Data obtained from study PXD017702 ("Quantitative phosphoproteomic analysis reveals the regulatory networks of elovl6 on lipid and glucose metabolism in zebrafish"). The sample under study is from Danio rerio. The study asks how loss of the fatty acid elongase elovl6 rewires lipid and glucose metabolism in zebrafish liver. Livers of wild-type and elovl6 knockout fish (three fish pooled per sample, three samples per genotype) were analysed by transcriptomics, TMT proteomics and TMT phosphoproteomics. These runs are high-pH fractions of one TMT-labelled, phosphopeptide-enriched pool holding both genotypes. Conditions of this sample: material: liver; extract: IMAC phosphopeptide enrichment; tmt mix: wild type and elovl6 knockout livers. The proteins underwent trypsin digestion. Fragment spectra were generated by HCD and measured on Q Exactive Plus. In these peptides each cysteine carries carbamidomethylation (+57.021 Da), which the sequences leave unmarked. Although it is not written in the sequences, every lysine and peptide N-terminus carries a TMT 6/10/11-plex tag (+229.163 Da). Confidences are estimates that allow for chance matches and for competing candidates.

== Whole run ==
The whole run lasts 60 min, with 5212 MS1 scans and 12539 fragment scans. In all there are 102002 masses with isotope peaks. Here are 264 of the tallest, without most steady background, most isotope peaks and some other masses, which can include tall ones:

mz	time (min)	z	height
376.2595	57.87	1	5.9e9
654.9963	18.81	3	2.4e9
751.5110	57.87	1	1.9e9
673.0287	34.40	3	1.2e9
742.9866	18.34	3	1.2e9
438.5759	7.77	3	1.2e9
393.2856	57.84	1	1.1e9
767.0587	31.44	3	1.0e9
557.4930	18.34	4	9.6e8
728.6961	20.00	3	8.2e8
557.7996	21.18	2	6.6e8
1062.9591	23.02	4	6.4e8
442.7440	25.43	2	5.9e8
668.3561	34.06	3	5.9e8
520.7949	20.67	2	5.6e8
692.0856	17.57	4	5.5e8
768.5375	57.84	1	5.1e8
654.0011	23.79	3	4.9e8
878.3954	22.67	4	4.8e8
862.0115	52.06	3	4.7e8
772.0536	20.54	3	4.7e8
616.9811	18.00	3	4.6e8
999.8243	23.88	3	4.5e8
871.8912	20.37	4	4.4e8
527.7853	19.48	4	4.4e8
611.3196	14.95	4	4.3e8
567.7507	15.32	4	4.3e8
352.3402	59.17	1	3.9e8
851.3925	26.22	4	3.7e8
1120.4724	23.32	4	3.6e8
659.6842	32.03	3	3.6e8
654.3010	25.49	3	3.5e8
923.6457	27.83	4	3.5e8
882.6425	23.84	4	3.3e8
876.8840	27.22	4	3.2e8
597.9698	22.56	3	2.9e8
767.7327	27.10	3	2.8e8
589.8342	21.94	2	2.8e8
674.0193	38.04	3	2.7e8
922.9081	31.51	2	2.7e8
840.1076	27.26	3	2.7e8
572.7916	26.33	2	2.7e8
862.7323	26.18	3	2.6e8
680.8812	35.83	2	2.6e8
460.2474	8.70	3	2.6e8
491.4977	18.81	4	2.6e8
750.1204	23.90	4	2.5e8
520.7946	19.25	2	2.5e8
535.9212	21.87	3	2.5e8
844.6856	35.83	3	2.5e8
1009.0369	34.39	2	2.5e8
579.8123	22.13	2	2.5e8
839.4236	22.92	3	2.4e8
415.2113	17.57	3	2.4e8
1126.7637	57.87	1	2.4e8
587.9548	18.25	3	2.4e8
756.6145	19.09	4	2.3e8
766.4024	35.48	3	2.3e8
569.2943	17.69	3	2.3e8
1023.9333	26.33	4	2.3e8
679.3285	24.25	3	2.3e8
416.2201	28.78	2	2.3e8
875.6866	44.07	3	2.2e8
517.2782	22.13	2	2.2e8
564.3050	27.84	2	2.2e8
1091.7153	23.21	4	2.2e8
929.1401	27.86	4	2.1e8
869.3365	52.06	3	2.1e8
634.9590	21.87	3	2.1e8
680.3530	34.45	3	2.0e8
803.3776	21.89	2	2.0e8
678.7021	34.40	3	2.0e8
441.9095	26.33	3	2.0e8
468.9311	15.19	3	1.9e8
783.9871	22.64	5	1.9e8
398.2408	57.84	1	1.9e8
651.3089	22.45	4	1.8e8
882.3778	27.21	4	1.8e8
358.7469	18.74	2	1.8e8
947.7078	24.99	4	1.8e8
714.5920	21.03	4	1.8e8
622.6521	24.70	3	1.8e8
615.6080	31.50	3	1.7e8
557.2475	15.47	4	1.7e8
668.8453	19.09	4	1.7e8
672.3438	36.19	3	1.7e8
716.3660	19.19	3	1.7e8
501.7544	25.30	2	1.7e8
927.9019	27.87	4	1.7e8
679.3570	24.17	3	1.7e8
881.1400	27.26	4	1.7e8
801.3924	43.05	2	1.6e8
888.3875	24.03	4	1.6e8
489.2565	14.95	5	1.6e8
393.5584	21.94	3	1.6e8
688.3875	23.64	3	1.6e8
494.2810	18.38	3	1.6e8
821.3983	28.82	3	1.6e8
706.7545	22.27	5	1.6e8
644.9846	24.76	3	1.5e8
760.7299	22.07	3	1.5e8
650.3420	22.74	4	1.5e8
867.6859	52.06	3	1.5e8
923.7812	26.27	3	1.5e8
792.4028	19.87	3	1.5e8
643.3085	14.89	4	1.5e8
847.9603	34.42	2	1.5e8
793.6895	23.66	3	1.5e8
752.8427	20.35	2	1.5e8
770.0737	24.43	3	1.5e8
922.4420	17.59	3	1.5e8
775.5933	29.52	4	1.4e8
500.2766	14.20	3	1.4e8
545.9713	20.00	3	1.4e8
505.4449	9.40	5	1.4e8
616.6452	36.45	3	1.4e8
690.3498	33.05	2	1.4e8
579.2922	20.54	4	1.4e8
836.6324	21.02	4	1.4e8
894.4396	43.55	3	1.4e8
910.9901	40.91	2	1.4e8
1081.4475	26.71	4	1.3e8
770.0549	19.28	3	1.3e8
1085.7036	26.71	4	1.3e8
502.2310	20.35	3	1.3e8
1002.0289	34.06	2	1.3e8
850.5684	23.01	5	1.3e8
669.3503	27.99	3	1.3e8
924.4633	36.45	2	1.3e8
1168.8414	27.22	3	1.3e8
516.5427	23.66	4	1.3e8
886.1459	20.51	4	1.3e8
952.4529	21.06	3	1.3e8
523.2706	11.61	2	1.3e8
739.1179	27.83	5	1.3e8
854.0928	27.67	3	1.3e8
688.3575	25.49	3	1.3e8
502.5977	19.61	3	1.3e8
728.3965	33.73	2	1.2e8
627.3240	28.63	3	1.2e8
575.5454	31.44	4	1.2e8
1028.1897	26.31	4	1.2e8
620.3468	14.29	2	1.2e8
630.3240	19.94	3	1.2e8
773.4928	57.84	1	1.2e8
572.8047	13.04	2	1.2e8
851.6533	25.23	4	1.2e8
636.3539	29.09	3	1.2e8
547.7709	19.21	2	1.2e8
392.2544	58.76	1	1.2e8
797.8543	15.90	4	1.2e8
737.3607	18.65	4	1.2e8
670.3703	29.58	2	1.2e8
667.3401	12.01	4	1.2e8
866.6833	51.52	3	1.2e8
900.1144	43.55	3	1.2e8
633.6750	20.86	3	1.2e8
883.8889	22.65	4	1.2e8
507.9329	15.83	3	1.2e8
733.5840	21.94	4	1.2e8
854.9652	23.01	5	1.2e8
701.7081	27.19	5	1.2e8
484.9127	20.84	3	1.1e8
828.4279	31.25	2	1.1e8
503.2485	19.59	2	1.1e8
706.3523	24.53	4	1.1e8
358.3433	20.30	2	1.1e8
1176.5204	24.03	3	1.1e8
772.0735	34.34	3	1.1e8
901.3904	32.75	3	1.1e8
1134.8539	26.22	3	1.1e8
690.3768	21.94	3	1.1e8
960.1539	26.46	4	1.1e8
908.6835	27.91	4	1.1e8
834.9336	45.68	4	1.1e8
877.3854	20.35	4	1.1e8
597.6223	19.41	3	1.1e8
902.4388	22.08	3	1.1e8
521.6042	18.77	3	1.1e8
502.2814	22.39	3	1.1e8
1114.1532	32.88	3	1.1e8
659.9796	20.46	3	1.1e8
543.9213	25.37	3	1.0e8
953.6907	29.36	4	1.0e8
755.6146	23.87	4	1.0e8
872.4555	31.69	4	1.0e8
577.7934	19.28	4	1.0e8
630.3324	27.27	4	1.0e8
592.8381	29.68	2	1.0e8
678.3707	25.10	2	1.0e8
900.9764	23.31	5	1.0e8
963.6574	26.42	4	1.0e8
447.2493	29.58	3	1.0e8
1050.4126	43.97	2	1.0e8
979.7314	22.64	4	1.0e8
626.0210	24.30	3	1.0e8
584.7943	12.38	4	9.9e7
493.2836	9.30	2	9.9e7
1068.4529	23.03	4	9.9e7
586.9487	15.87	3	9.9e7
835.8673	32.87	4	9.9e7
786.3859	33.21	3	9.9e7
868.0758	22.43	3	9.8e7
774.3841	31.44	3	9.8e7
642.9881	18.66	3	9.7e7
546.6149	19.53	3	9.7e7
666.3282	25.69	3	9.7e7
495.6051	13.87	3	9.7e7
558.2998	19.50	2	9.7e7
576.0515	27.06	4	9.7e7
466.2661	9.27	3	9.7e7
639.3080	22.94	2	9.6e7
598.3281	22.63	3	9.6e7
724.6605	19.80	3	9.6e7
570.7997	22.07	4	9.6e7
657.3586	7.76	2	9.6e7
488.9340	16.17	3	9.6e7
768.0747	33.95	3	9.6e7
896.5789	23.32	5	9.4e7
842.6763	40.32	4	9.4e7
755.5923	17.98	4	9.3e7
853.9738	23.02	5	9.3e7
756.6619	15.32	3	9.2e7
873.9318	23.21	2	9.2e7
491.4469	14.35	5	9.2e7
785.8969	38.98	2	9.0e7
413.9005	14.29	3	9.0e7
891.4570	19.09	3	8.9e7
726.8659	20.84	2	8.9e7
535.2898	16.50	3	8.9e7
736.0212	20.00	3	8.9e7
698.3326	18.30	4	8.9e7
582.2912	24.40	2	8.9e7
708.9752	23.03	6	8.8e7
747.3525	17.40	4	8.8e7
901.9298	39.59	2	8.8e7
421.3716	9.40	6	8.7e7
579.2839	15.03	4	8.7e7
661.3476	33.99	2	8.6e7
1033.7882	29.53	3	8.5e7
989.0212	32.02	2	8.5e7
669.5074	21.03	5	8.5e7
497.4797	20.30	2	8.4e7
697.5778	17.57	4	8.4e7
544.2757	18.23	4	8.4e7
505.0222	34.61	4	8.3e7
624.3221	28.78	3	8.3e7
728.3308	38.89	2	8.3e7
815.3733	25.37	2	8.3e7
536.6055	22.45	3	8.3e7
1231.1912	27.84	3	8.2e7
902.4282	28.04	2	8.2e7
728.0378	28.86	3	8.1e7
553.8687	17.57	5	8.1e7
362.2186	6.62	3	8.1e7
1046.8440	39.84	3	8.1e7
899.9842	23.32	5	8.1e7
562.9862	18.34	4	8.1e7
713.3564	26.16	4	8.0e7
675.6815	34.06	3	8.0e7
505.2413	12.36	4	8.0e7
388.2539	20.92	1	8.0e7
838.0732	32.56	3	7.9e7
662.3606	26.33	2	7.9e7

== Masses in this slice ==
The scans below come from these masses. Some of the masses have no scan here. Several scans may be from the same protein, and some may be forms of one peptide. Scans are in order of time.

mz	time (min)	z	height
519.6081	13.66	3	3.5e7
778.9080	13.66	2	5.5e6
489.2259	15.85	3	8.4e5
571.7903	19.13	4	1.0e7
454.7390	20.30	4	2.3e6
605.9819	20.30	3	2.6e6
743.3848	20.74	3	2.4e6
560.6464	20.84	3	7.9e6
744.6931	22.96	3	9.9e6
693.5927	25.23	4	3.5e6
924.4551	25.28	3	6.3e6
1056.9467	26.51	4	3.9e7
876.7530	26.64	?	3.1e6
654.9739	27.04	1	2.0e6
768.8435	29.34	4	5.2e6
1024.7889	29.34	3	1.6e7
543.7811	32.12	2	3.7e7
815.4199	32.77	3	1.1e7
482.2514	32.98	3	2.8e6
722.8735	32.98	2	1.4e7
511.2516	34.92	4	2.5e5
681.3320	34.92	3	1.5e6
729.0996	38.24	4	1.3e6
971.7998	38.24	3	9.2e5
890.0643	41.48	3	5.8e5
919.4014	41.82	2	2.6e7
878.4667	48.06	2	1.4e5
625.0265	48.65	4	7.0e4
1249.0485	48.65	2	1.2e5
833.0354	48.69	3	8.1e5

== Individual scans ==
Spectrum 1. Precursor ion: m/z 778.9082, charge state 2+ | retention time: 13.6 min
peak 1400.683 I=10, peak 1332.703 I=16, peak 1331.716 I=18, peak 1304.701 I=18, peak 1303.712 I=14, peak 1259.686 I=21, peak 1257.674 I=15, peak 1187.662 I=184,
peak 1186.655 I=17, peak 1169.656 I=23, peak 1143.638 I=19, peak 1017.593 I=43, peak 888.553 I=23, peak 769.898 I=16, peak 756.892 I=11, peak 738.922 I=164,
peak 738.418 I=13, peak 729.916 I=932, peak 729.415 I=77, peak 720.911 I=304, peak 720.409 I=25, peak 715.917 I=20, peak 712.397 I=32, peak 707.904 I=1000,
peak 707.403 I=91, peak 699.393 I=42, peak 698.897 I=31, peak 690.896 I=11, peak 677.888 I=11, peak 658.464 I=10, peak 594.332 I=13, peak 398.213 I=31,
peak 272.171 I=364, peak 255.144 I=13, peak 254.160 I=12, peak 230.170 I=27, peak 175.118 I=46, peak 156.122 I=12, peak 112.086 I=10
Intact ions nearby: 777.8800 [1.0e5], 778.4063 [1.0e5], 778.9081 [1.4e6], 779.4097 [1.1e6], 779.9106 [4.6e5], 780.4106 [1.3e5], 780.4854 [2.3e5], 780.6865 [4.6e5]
Candidates:
  AKTEETS[Phospho]PR, probability 98%
Protein: Protein BANP (banp, Q502P7)
Ion assignments: y1 at 175.118, y2 at 272.171, b2 at 658.464, b4 at 888.553, b5 at 1017.593, y2-H2O at 254.160, y2-NH3 at 255.144, b7-H3PO4 at 1187.662, b7-H3PO4++ at 594.332, prec-H3PO4++ at 729.916, prec-H2O++ at 769.898, imm. R-NH3 at 112.086, whole tag at 230.170

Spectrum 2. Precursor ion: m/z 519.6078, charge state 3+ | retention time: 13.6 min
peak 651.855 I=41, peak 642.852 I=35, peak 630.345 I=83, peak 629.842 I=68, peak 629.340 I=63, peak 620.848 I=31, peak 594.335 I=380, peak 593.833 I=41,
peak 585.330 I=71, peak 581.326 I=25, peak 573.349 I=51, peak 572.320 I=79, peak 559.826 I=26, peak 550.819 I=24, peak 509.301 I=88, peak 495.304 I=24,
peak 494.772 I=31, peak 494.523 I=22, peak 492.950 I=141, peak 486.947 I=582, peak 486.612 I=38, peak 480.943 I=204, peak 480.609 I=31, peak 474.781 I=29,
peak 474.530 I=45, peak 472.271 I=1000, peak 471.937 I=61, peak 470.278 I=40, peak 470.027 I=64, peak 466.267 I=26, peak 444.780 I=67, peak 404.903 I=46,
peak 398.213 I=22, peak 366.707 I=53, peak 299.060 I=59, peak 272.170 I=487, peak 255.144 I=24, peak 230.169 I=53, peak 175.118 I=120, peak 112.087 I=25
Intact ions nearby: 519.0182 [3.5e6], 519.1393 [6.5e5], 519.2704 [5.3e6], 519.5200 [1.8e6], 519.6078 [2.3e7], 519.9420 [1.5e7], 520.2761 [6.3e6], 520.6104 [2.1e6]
Candidates:
  AKTEETS[Phospho]PR, probability 95%
Protein: Protein BANP (banp, Q502P7)
Ion assignments: y1 at 175.118, y2 at 272.170, b4++ at 444.780, b5++ at 509.301, b6++ at 559.826, y2-NH3 at 255.144, b6-H2O++ at 550.819, b7-H3PO4++ at 594.335, prec-H3PO4+++ at 486.947, imm. R-NH3 at 112.087, whole tag at 230.169

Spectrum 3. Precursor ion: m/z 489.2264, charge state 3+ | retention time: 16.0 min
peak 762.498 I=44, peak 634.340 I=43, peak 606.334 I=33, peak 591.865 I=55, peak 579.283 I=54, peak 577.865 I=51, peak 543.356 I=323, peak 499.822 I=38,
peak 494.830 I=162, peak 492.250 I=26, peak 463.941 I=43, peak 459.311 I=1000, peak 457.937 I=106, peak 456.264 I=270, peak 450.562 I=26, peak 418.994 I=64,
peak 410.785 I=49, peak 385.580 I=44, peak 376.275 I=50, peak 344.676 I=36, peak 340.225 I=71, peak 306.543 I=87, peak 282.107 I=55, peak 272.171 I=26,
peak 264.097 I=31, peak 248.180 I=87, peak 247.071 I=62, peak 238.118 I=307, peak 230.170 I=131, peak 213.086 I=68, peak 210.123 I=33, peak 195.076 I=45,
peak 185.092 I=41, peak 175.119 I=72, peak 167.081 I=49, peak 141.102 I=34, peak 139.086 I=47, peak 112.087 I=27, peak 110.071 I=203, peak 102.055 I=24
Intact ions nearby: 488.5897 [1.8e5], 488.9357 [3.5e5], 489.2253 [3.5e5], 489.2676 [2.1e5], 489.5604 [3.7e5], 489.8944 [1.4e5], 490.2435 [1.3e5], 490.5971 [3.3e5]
Candidates:
  MMSHSS[Phospho]LHAR, probability 45%
  MMSHS[Phospho]SLHAR, probability 45%
The doubt is over which residue is modified.
Protein: Myotubularin-related protein 11 isoform X1 (mtmr11, A0AC58HF49)
Ion assignments for the first candidate: y1 at 175.119, b2 at 492.250, b3 at 579.283, imm. H at 110.071, imm. R-NH3 at 112.087, whole tag at 230.170

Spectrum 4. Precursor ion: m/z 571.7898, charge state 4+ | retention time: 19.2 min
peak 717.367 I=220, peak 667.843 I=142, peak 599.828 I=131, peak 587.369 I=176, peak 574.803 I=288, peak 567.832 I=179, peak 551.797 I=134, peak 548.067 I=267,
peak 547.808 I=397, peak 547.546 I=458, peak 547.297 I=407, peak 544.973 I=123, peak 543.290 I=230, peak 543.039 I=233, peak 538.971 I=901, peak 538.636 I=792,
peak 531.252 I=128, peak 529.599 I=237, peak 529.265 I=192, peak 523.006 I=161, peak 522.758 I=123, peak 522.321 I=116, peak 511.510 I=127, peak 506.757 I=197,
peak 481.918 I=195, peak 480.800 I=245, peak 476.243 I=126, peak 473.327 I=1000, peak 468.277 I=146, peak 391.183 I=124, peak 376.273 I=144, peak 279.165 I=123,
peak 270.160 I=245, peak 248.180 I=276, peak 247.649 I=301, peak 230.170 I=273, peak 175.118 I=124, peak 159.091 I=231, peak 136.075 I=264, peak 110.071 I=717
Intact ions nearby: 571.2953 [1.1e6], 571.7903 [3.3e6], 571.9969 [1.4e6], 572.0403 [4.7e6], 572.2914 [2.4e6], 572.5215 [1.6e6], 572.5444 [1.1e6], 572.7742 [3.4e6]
Candidates:
  RHS[Phospho]GELEQWHNQPK, probability 90%
Protein: Si:ch211-221j21.3 (si:ch211-221j21.3, A0A0R4IAQ4)
Ion assignments: y1 at 376.273, y2 at 473.327, b2+++ at 175.118, b8-H3PO4++ at 574.803, b9-H3PO4++ at 667.843, prec-H3PO4++++ at 547.297, imm. H at 110.071, imm. W at 159.091, whole tag at 230.170, prec-H3PO4++++ 13C at 547.546

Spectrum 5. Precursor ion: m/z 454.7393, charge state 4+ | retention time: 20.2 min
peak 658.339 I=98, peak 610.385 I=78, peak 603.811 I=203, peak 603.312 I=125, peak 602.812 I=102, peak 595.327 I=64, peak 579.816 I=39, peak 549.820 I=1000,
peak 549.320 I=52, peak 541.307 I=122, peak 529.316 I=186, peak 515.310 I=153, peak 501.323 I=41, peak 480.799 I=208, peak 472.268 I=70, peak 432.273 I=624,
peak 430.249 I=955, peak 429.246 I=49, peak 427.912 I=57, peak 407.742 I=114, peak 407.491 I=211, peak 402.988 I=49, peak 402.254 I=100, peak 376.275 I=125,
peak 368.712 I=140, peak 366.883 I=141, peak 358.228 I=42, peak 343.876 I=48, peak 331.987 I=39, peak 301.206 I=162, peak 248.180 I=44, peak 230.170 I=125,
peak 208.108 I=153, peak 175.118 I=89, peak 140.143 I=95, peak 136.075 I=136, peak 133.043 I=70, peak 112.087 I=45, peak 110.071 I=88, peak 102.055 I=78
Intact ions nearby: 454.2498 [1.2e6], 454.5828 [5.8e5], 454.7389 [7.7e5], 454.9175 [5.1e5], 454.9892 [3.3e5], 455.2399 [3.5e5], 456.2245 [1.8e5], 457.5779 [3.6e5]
Candidates:
  AEVCS[Phospho]PPRPHK, probability 99%
Protein: BCL-6 corepressor isoform X1 (bcor, F1RCL8)
Ion assignments: y1 at 376.275, y3 at 610.385, y5++ at 432.273, y6++ at 480.799, b1 at 301.206, b2 at 430.249, b3 at 529.316, y7-H3PO4++ at 515.310, y8-H3PO4++ at 595.327, b9-H3PO4++ at 603.312, a2 at 402.254, a3 at 501.323, imm. E at 102.055, imm. H at 110.071, imm. R-NH3 at 112.087, imm. C(cam) at 133.043, whole tag at 230.170

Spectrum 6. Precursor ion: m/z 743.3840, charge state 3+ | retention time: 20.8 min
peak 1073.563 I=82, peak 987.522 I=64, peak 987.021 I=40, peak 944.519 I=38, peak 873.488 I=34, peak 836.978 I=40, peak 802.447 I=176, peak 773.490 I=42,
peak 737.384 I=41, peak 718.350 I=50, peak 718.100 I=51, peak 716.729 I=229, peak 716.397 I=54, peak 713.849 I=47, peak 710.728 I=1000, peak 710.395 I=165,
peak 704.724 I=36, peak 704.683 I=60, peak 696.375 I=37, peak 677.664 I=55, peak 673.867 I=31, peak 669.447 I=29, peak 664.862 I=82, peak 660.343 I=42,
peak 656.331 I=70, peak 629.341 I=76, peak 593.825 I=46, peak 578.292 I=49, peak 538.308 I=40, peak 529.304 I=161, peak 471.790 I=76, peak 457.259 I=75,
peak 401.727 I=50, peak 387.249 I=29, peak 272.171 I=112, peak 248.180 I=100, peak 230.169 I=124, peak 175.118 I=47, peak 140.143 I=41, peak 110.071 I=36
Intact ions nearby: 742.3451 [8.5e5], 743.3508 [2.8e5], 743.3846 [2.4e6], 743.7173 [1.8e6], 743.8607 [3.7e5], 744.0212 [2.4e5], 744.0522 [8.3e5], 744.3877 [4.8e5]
Candidates:
  NTKGT[Phospho]DEAAPEKEA, probability 50%
  NT[Phospho]KGTDEAAPEKEA, probability 40%
The doubt is over which residue is modified.
Protein: Small ribosomal subunit protein eS25 (rps25, Q6PBI5)
Ion assignments for the first candidate: y5 at 802.447, y5++ at 401.727, y6 at 873.488, y7 at 944.519, y8 at 1073.563, b6++ at 578.292, b9++ at 713.849, b5-H3PO4++ at 471.790, b6-H3PO4++ at 529.304, b7-H3PO4++ at 593.825, b8-H3PO4++ at 629.341, b9-H3PO4++ at 664.862, prec-H3PO4+++ at 710.728, prec-H2O+++ at 737.384, whole tag at 230.169

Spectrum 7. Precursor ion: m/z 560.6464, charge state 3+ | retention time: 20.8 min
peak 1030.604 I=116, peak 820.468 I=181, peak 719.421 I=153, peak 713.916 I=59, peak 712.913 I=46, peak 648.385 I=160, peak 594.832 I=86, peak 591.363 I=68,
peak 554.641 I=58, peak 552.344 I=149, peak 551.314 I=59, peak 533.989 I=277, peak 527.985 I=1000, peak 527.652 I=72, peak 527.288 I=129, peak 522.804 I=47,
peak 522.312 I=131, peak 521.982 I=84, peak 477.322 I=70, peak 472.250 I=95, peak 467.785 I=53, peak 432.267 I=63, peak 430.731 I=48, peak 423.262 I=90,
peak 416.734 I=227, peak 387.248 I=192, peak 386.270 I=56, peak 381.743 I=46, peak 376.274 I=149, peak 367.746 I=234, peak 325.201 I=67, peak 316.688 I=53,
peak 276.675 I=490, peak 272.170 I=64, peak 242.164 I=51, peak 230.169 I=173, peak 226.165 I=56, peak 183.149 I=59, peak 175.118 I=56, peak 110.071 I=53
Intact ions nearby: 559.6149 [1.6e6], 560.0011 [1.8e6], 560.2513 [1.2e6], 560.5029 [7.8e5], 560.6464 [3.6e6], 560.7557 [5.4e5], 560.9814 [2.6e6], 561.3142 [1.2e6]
Candidates:
  RPS[Phospho]PITAGNTK, probability 99%
Protein: Rap guanine nucleotide exchange factor 2 (rapgef2b, A0A8M6Z2S8)
Ion assignments: y1 at 376.274, y2 at 477.322, y3 at 591.363, y4 at 648.385, y5 at 719.421, y6 at 820.468, y8 at 1030.604, b1 at 386.270, b2++ at 242.164, b5++ at 430.731, b3-H3PO4 at 552.344, b3-H3PO4++ at 276.675, b4-H3PO4++ at 325.201, b5-H3PO4++ at 381.743, b6-H3PO4++ at 432.267, b6-H2O++ at 472.250, b7-H3PO4++ at 467.785, prec-H3PO4+++ at 527.985, prec-H2O+++ at 554.641, whole tag at 230.169

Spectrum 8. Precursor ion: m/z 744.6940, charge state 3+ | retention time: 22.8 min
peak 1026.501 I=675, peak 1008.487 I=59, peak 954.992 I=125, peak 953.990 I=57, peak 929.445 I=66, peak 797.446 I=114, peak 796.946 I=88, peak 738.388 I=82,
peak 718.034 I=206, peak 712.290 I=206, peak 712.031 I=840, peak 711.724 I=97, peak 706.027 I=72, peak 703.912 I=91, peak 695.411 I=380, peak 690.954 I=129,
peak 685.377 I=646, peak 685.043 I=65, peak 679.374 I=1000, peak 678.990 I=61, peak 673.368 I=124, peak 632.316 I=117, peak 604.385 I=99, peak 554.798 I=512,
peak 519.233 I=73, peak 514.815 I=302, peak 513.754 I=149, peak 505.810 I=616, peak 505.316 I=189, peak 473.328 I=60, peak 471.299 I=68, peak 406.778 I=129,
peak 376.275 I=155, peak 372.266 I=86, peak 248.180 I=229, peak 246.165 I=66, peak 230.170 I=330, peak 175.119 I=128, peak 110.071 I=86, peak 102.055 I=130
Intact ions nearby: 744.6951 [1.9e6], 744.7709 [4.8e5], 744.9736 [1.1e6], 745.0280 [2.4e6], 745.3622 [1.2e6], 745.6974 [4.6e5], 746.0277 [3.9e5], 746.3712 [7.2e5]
Candidates:
  KRS[Phospho]ES[Phospho]PPAELPSCR, probability 99%
Protein: E3 ubiquitin-protein ligase TRIP12 (trip12, F1RCR6)
Ion assignments: y1 at 175.119, y4 at 519.233, y5 at 632.316, y8 at 929.445, y9 at 1026.501, y9++ at 513.754, b2++ at 372.266, y9-H2O at 1008.487, b3-H3PO4++ at 406.778, b4-H3PO4++ at 471.299, b5-H3PO4++ at 554.798, prec-H3PO4+++ at 712.031, imm. E at 102.055, whole tag at 230.170

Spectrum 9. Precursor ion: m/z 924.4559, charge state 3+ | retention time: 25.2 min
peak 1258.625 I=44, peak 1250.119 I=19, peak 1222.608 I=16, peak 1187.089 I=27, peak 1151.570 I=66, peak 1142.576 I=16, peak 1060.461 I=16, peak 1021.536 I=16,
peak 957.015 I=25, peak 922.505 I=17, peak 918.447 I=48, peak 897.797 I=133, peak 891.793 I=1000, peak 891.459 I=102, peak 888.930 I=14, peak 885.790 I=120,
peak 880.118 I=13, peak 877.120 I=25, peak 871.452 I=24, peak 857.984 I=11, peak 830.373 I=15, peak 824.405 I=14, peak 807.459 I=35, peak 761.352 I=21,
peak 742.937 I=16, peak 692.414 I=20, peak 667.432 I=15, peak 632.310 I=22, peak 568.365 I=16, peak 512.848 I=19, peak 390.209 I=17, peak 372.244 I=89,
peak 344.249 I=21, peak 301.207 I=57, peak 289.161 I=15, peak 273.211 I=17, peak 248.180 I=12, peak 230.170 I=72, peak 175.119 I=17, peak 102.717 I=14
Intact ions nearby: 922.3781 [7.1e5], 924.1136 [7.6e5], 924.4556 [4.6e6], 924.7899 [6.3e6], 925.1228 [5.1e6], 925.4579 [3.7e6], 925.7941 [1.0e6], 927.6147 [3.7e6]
Candidates:
  AAPVVTEEKTETES[Phospho]ENQTGGR, probability 99%
Protein: Delta(14)-sterol reductase LBR (lbr, A0A8M9PP65)
Ion assignments: y1 at 175.119, y3 at 289.161, y4 at 390.209, y6 at 632.310, y7 at 761.352, b1 at 301.207, b2 at 372.244, b4 at 568.365, b5 at 667.432, b9++ at 692.414, b10++ at 742.937, b11++ at 807.459, b12++ at 857.984, b13++ at 922.505, y8-H3PO4 at 830.373, y10-H3PO4 at 1060.461, y13-H3PO4++ at 824.405, y14-H3PO4++ at 888.930, y19-H3PO4++ at 1151.570, y20-H3PO4++ at 1187.089, b14-H3PO4++ at 957.015, b15-H3PO4++ at 1021.536, b17-H3PO4++ at 1142.576, a1 at 273.211, a2 at 344.249, prec-H3PO4+++ at 891.793, prec-H2O+++ at 918.447, whole tag at 230.170

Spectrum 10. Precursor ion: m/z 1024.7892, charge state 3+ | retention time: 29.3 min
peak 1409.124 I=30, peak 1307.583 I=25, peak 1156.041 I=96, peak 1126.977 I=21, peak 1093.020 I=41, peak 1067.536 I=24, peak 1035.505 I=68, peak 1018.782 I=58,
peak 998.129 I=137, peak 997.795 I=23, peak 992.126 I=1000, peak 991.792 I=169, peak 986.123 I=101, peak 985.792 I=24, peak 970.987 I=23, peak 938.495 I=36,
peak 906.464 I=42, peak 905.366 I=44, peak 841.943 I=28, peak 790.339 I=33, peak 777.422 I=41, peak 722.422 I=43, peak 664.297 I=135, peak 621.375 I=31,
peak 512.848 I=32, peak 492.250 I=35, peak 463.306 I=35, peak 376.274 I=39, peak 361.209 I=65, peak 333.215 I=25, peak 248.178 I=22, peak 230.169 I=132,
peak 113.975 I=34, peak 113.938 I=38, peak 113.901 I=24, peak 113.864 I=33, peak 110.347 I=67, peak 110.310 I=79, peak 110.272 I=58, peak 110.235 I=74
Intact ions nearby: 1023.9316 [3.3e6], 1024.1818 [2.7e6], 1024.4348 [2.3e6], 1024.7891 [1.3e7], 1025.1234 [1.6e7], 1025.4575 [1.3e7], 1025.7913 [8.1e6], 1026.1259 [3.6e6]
Candidates:
  MMGDGS[Phospho]DEEEEKEESETSASK, probability 99%
Protein: Kanadaptin isoform X1 (slc4a1ap, E7F3T1)
Ion assignments: y1 at 376.274, y2 at 463.306, y4 at 621.375, y5 at 722.422, y7 at 938.495, y8 at 1067.536, y10++ at 777.422, y11++ at 841.943, y12++ at 906.464, y13++ at 970.987, y14++ at 1035.505, y15++ at 1093.020, b1 at 361.209, b2 at 492.250, b4 at 664.297, y17-H3PO4++ at 1156.041, y20-H3PO4++ at 1307.583, b6-H3PO4 at 790.339, b7-H3PO4 at 905.366, b16-H3PO4++ at 1126.977, a1 at 333.215, prec-H3PO4+++ at 992.126, prec-H2O+++ at 1018.782, whole tag at 230.169

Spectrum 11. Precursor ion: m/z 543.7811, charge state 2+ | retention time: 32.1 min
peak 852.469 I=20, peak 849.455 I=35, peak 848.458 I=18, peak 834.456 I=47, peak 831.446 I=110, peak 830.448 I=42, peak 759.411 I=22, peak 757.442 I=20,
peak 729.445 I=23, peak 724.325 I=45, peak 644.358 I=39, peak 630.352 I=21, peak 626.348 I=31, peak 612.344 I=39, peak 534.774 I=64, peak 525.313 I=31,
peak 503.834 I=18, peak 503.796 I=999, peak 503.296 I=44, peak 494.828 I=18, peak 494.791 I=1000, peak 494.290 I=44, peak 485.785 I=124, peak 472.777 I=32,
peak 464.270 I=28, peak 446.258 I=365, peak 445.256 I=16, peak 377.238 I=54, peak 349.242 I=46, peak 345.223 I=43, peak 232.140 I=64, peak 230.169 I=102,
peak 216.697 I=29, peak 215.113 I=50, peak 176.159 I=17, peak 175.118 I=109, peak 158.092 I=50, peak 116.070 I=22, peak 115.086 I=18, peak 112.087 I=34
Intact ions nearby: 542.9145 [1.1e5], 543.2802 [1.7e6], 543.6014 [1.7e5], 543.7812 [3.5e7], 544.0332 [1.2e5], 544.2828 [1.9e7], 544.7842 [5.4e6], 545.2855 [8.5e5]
Candidates:
  FS[Phospho]PTLGR, probability 75%
  FSPT[Phospho]LGR, probability 5%
The doubt is over which residue is modified.
Protein: Eukaryotic translation initiation factor 4 gamma 2 (eif4g2b, A0A8M1N4J3)
Ion assignments for the first candidate: y1 at 175.118, y2 at 232.140, y3 at 345.223, b1 at 377.238, y1-NH3 at 158.092, y2-NH3 at 215.113, y5-H2O at 525.313, y6-H3PO4 at 612.344, b2-H3PO4 at 446.258, b4-H3PO4 at 644.358, b4-H2O at 724.325, b5-H3PO4 at 757.442, a1 at 349.242, prec-H3PO4++ at 494.791, prec-H2O++ at 534.774, imm. R-NH3 at 112.087, whole tag at 230.169

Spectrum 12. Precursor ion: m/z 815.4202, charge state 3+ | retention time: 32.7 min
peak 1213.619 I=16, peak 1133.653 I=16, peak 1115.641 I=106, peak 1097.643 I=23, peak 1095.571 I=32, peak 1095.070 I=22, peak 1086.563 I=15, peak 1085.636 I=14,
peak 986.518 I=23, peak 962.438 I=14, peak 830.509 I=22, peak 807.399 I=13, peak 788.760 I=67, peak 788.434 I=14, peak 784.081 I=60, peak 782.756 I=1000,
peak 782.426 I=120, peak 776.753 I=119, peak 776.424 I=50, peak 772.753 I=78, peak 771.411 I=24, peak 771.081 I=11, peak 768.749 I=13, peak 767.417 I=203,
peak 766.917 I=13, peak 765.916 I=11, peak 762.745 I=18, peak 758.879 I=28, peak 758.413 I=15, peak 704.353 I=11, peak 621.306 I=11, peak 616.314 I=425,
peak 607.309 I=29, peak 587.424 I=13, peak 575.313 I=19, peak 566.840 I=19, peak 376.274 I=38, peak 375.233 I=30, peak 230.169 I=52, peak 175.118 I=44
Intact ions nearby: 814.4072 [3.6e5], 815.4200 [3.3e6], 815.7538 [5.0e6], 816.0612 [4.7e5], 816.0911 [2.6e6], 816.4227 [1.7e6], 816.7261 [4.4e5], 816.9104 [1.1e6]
Candidates:
  KS[Phospho]SSLGDIREEEAELSR, probability 40%
  KSSS[Phospho]LGDIREEEAELSR, probability 30%
  KSS[Phospho]SLGDIREEEAELSR, probability 30%
The doubt is over which residue is modified.
Protein: Alsin isoform X1 (als2b, A0A8M3B372)
Ion assignments for the first candidate: y1 at 175.118, y3 at 375.233, y5 at 575.313, y6 at 704.353, y8 at 962.438, y10++ at 616.314, y13++ at 758.879, b1 at 587.424, b7 at 1213.619, b7++ at 607.309, b4-H3PO4 at 830.509, b7-H3PO4 at 1115.641, b14-H3PO4++ at 986.518, prec-H3PO4+++ at 782.756, whole tag at 230.169

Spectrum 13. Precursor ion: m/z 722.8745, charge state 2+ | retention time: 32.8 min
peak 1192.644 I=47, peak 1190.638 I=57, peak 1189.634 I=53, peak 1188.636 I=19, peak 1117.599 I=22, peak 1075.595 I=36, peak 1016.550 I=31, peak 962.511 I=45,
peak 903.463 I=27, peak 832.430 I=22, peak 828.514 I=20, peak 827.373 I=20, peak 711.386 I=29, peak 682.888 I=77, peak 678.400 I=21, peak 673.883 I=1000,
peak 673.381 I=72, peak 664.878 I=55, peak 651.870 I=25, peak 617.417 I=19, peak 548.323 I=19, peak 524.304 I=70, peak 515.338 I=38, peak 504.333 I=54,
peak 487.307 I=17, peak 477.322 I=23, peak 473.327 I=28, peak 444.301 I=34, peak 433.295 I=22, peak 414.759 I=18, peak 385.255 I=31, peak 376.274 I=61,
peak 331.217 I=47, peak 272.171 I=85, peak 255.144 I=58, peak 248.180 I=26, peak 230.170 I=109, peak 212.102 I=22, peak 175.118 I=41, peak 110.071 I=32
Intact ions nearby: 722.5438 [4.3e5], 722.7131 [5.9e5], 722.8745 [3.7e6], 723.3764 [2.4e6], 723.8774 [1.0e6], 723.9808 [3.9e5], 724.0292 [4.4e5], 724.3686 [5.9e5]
Candidates:
  TLAYS[Phospho]GGTLPR, probability 70%
  TLAYSGGT[Phospho]LPR, probability 30%
The doubt is over which residue is modified.
Protein: GRP1 (general receptor for phosphoinositides 1)-associated scaffold protein (tamalin, Q29RA7)
Ion assignments for the first candidate: y1 at 175.118, y2 at 272.171, y3 at 385.255, b1 at 331.217, b2 at 444.301, b3 at 515.338, b4 at 678.400, y2-NH3 at 255.144, y8-H3PO4 at 832.430, y9-H3PO4 at 903.463, y10-H3PO4 at 1016.550, b8-H3PO4 at 962.511, b9-H3PO4 at 1075.595, prec-H3PO4++ at 673.883, whole tag at 230.170

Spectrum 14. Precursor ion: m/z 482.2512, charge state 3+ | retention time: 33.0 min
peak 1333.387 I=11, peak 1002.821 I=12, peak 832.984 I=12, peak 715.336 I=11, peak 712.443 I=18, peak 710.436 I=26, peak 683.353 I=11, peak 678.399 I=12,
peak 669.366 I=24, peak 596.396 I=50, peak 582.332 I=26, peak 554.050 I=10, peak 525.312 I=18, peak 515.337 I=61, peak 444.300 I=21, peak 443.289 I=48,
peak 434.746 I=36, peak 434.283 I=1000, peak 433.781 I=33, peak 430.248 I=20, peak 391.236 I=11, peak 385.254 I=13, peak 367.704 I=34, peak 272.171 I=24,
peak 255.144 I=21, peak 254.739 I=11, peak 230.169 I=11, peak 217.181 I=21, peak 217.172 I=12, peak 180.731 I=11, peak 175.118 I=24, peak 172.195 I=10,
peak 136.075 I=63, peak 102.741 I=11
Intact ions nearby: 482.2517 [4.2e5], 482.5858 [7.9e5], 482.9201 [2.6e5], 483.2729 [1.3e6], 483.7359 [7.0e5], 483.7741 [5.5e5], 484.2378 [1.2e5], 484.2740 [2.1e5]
Candidates:
  TLAYSGGT[Phospho]LPR, probability 70%
  TLAYS[Phospho]GGTLPR, probability 25%
The doubt is over which residue is modified.
Protein: GRP1 (general receptor for phosphoinositides 1)-associated scaffold protein (tamalin, Q29RA7)
Ion assignments for the first candidate: y1 at 175.118, y2 at 272.171, y3 at 385.254, b2 at 444.300, b3 at 515.337, b4 at 678.399, y2-NH3 at 255.144, y5-H3PO4 at 525.312, y6-H3PO4 at 582.332, y7-H3PO4 at 669.366, imm. Y at 136.075, whole tag at 230.169

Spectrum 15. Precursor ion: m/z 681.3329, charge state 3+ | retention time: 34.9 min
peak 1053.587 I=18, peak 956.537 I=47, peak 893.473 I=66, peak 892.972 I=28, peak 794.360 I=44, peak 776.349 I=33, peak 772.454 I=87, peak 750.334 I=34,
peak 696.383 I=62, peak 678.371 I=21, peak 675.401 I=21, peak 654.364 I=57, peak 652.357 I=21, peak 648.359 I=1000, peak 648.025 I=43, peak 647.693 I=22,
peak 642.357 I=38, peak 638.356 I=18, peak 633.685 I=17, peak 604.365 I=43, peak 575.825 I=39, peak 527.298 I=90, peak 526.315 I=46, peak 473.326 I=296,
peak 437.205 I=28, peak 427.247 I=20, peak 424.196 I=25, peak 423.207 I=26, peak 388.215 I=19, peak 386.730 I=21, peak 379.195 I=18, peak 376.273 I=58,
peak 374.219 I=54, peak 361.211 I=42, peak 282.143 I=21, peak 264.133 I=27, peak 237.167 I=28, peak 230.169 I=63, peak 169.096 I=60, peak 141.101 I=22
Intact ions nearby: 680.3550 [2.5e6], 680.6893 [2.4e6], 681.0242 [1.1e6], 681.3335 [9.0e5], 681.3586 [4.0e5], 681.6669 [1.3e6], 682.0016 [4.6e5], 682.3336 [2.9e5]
Candidates:
  GAS[Phospho]VTS[Phospho]PPPSPAMPK, probability 85%
  GAS[Phospho]VT[Phospho]SPPPSPAMPK, probability 10%
  GASVT[Phospho]S[Phospho]PPPSPAMPK, probability 5%
The doubt is over which residue is modified.
Protein: GRB10-interacting GYF protein 1 isoform X1 (gigyf1b, A0AC58GM99)
Ion assignments for the first candidate: y1 at 376.273, y2 at 473.326, y2++ at 237.167, y3 at 604.365, y4 at 675.401, y5 at 772.454, y5++ at 386.730, y7 at 956.537, y8 at 1053.587, y8++ at 527.298, y9++ at 575.825, b3-H3PO4 at 427.247, b4-H3PO4 at 526.315, b6-H3PO4 at 794.360, int(PPS-H2O) at 264.133, int(PPS) at 282.143, int(PPPS) at 379.195, whole tag at 230.169

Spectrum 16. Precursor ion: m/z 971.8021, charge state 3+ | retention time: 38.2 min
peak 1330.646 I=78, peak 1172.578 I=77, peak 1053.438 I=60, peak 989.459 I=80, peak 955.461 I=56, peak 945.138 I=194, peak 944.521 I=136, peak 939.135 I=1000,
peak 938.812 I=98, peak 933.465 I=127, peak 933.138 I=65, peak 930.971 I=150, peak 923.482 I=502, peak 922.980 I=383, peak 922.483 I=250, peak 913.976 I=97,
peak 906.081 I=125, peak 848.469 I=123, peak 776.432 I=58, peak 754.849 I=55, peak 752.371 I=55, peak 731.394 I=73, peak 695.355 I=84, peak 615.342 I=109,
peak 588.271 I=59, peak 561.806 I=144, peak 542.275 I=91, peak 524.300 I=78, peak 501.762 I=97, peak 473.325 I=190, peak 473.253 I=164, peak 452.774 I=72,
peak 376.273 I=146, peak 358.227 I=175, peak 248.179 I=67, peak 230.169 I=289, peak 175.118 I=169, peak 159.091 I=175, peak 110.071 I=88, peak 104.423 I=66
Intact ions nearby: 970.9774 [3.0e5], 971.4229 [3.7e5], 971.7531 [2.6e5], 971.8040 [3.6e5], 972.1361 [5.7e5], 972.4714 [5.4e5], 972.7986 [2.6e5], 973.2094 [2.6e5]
Candidates:
  QDS[Phospho]QGEVPLFHEDENAFREK, probability 90%
Protein: Golgi apparatus membrane protein TVP23 homolog (zgc:112148, Q561U5)
Ion assignments: y1 at 376.273, y7++ at 561.806, y10++ at 752.371, y13++ at 930.971, b1 at 358.227, b2 at 473.253, b7 at 1053.438, b3-H3PO4 at 542.275, b7-H3PO4 at 955.461, prec-H3PO4+++ at 939.135, imm. H at 110.071, whole tag at 230.169

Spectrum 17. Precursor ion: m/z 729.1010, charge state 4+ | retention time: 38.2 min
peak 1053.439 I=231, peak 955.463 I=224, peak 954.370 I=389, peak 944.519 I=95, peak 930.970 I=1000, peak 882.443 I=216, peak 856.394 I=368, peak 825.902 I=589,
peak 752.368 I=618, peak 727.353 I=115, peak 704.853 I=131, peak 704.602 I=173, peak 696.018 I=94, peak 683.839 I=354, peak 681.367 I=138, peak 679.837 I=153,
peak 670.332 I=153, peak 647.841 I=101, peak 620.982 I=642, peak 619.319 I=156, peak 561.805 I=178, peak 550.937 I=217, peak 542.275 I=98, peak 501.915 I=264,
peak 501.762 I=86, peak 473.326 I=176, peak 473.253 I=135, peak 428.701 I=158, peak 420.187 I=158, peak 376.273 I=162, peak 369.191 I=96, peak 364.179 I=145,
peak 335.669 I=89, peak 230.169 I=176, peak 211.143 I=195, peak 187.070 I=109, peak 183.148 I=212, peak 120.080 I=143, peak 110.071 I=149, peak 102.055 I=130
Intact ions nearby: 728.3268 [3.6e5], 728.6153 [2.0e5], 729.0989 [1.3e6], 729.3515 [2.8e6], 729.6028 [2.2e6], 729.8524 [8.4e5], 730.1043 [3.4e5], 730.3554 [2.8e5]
The same neutral mass as scan 16, at another charge and at about the same time. Recurring here: that scan's b2, b7, y1, y7++, y10++ and y13++.
Candidates:
  QDS[Phospho]QGEVPLFHEDENAFREK, probability 99%
Protein: Golgi apparatus membrane protein TVP23 homolog (zgc:112148, Q561U5)
Ion assignments: y1 at 376.273, y7++ at 561.805, y8++ at 619.319, y9++ at 683.839, y10++ at 752.368, y10+++ at 501.915, y11++ at 825.902, y11+++ at 550.937, y12++ at 882.443, y13++ at 930.970, y13+++ at 620.982, b2 at 473.253, b6 at 954.370, b7 at 1053.439, b3-H3PO4 at 542.275, b4-H3PO4 at 670.332, b5-H3PO4 at 727.353, b6-H3PO4 at 856.394, b7-H3PO4 at 955.463, prec-H3PO4++++ at 704.602, int(PL-CO) at 183.148, int(GE) at 187.070, int(PL) at 211.143, imm. E at 102.055, imm. H at 110.071, imm. F at 120.080, whole tag at 230.169, prec-H3PO4++++ 13C at 704.853

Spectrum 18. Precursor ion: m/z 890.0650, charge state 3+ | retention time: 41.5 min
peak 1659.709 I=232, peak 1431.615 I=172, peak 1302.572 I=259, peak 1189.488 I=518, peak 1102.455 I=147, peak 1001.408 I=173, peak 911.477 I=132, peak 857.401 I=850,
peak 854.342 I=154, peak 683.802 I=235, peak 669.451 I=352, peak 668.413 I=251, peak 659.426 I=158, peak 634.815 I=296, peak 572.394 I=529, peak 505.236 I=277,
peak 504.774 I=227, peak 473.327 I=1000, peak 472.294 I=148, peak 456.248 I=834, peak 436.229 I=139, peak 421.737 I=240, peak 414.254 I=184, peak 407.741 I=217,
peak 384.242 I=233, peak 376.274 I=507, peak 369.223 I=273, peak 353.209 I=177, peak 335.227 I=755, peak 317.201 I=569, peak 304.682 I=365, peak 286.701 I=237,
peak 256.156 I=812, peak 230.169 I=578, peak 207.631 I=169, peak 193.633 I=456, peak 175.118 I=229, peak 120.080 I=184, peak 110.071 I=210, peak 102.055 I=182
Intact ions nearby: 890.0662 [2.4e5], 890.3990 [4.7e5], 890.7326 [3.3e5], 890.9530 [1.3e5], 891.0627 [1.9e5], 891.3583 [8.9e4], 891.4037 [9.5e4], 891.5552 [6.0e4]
Candidates:
  SPPPPHS[Phospho]PMEISTFCEEFNR, probability 99%
Protein: E3 ubiquitin-protein ligase NEDD4 isoform X1 (nedd4a, A0AC58HW90)
Ion assignments: y1 at 175.118, y3 at 436.229, y6 at 854.342, y7 at 1001.408, y8 at 1102.455, y9 at 1189.488, y10 at 1302.572, y11 at 1431.615, y13 at 1659.709, b1 at 317.201, b2 at 414.254, b6++ at 421.737, b7++ at 505.236, b10++ at 683.802, b7-H3PO4++ at 456.248, b8-H3PO4++ at 504.774, b10-H3PO4++ at 634.815, prec-H3PO4+++ at 857.401, imm. E at 102.055, imm. H at 110.071, imm. F at 120.080, whole tag at 230.169

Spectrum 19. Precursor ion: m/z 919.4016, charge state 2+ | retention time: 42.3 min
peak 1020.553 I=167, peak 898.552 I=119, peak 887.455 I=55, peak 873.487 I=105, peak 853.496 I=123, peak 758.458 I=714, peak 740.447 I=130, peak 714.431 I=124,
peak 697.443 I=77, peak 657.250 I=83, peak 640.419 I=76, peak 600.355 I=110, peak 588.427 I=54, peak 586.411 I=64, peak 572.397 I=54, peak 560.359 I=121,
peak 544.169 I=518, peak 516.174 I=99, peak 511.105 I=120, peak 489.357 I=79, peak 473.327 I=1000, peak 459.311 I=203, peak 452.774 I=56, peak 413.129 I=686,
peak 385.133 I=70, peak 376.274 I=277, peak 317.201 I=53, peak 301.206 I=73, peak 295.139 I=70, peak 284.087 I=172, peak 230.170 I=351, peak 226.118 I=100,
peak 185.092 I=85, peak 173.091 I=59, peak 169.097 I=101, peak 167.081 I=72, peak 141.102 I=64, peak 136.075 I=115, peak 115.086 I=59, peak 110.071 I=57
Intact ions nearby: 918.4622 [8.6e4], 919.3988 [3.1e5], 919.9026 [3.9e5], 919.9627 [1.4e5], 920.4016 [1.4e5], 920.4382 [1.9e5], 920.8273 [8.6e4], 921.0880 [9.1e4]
Candidates: none found

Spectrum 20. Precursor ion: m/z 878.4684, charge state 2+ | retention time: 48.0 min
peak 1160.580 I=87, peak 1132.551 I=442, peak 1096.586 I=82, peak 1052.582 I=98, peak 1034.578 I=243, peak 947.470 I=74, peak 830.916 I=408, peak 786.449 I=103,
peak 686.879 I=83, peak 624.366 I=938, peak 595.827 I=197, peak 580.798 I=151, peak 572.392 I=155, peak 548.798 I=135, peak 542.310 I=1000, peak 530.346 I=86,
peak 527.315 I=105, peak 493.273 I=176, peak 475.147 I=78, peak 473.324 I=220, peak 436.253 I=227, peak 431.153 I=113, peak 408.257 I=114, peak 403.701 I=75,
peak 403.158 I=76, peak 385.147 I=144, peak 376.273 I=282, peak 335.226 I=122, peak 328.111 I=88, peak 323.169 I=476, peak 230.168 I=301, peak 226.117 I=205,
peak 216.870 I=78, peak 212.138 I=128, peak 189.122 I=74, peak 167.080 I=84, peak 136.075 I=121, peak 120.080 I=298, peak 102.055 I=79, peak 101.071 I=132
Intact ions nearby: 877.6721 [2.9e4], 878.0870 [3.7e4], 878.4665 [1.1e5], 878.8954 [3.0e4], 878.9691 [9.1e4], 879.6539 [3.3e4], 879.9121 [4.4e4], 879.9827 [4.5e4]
Candidates:
  TQT[Phospho]PPLGQPPQLGL, probability 75%
Protein: Eukaryotic translation initiation factor 4 gamma 2 (eif4g2b, A0A8M1N4J3), if the peptide is right
Ion assignments: y2 at 189.122, y5 at 527.315, y6 at 624.366, b6 at 947.470, b8 at 1132.551, b3-H3PO4 at 542.310, b8-H3PO4 at 1034.578, int(QPP) at 323.169, int(PPQL) at 436.253, int(PPLGQ) at 493.273, imm. Q at 101.071, whole tag at 230.168

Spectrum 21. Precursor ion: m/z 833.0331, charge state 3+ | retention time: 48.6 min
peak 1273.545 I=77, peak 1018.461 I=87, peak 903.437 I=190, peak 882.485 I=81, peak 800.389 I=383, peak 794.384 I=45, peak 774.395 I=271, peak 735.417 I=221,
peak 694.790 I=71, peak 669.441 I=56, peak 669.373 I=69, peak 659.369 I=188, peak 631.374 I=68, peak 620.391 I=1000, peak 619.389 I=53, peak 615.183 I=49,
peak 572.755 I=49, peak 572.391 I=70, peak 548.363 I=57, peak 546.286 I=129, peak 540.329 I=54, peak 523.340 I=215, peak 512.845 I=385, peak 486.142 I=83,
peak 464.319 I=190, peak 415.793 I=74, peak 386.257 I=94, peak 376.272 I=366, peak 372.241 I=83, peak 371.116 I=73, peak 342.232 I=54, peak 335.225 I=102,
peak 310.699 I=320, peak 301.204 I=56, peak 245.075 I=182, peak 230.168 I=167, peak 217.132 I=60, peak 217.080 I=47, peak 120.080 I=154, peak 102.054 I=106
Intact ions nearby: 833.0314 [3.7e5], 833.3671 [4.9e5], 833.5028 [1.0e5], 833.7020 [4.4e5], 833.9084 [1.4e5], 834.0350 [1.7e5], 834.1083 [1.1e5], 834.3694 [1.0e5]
Candidates:
  GVCIDEDS[Phospho]GEDEFDPFK, probability 99%
Protein: Double-strand break repair protein (mre11a, A0A8M9QPT3)
Ion assignments: y1 at 376.272, y2 at 523.340, y3 at 620.391, y3++ at 310.699, y4 at 735.417, y5 at 882.485, b2 at 386.257, b3 at 546.286, b4 at 659.369, b5 at 774.395, b6 at 903.437, b7 at 1018.461, b10-H3PO4 at 1273.545, a4 at 631.374, int(DE-CO) at 217.080, int(DE) at 245.075, imm. E at 102.054, imm. F at 120.080, whole tag at 230.168

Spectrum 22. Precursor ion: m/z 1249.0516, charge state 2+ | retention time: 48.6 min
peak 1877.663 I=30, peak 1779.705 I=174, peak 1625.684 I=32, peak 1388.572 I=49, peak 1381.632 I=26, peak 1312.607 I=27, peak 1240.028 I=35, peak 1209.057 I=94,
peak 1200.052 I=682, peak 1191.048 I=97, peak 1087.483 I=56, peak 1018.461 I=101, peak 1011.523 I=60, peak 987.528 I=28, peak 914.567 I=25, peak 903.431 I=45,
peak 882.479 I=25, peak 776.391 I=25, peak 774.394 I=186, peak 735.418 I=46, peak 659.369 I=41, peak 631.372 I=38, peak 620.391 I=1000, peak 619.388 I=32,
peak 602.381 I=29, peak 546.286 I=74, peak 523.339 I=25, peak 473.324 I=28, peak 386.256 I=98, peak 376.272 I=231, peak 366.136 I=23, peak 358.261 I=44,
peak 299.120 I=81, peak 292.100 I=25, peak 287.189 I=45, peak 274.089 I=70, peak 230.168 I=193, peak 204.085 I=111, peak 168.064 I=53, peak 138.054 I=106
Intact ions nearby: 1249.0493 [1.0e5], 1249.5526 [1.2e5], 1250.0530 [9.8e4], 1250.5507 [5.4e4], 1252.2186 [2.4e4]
Same neutral mass as scan 21, at another charge and at about the same time. Recurring here: scan 21's b5, b6, b7, y1, y2, y3, y4 and y5.
Candidates:
  GVCIDEDS[Phospho]GEDEFDPFK, probability 99%
Protein: Double-strand break repair protein (mre11a, A0A8M9QPT3)
Ion assignments: y1 at 376.272, y2 at 523.339, y3 at 620.391, y4 at 735.418, y5 at 882.479, y6 at 1011.523, y9 at 1312.607, b1 at 287.189, b2 at 386.256, b3 at 546.286, b4 at 659.369, b5 at 774.394, b6 at 903.431, b7 at 1018.461, b14 at 1877.663, y3-H2O at 602.381, y10-H3PO4 at 1381.632, b8-H3PO4 at 1087.483, b11-H3PO4 at 1388.572, b14-H3PO4 at 1779.705, a2 at 358.261, a4 at 631.372, prec-H3PO4++ at 1200.052, prec-H2O++ at 1240.028, whole tag at 230.168

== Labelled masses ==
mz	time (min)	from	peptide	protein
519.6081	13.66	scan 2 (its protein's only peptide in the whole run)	AKTEETS[Phospho]PR	banp (rests on one peptide)
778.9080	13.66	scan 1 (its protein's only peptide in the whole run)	AKTEETS[Phospho]PR	banp (rests on one peptide)
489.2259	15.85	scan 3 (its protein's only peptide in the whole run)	MMSHSS[Phospho]LHAR (site uncertain)	mtmr11 (rests on one peptide)
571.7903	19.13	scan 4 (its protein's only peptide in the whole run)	RHS[Phospho]GELEQWHNQPK	si:ch211-221j21.3 (rests on one peptide)
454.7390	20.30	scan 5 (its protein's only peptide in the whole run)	AEVCS[Phospho]PPRPHK	bcor (rests on one peptide)
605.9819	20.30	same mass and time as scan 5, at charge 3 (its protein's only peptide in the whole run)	AEVCS[Phospho]PPRPHK	bcor (rests on one peptide)
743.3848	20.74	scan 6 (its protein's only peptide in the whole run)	NTKGT[Phospho]DEAAPEKEA (site uncertain)	rps25 (rests on one peptide)
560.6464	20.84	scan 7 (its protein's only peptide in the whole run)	RPS[Phospho]PITAGNTK	rapgef2b (rests on one peptide)
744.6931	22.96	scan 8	KRS[Phospho]ES[Phospho]PPAELPSCR	trip12
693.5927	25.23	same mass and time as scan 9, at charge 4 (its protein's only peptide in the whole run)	AAPVVTEEKTETES[Phospho]ENQTGGR	lbr (rests on one peptide)
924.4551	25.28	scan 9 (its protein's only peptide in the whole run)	AAPVVTEEKTETES[Phospho]ENQTGGR	lbr (rests on one peptide)
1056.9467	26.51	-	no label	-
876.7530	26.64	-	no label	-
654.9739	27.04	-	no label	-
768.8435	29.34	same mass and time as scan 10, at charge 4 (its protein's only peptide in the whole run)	MMGDGS[Phospho]DEEEEKEESETSASK	slc4a1ap (rests on one peptide)
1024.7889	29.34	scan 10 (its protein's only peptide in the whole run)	MMGDGS[Phospho]DEEEEKEESETSASK	slc4a1ap (rests on one peptide)
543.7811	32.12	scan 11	FS[Phospho]PTLGR (site uncertain)	eif4g2b
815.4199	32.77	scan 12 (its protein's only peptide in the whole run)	KS[Phospho]SSLGDIREEEAELSR (site uncertain)	als2b (rests on one peptide)
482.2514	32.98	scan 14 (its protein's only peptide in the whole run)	TLAYSGGT[Phospho]LPR (site uncertain)	tamalin (rests on one peptide)
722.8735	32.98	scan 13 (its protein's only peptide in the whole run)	TLAYS[Phospho]GGTLPR (site uncertain)	tamalin (rests on one peptide)
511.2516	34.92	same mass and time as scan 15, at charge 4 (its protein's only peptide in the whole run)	GAS[Phospho]VTS[Phospho]PPPSPAMPK (site uncertain)	gigyf1b (rests on one peptide)
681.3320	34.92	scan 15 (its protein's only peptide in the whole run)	GAS[Phospho]VTS[Phospho]PPPSPAMPK (site uncertain)	gigyf1b (rests on one peptide)
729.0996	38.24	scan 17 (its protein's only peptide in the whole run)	QDS[Phospho]QGEVPLFHEDENAFREK	Golgi apparatus membrane protein TVP23 homolog (Q561U5) (rests on one peptide)
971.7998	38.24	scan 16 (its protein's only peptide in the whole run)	QDS[Phospho]QGEVPLFHEDENAFREK	Golgi apparatus membrane protein TVP23 homolog (Q561U5) (rests on one peptide)
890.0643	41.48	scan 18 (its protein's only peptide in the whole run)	SPPPPHS[Phospho]PMEISTFCEEFNR	nedd4a (rests on one peptide)
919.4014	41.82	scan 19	no label	-
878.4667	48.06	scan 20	TQT[Phospho]PPLGQPPQLGL (uncertain)	eif4g2b, if the peptide is right
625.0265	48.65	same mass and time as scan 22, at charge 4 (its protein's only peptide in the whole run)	GVCIDEDS[Phospho]GEDEFDPFK	mre11a (rests on one peptide)
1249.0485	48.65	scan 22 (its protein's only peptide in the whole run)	GVCIDEDS[Phospho]GEDEFDPFK	mre11a (rests on one peptide)
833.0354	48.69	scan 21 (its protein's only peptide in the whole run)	GVCIDEDS[Phospho]GEDEFDPFK	mre11a (rests on one peptide)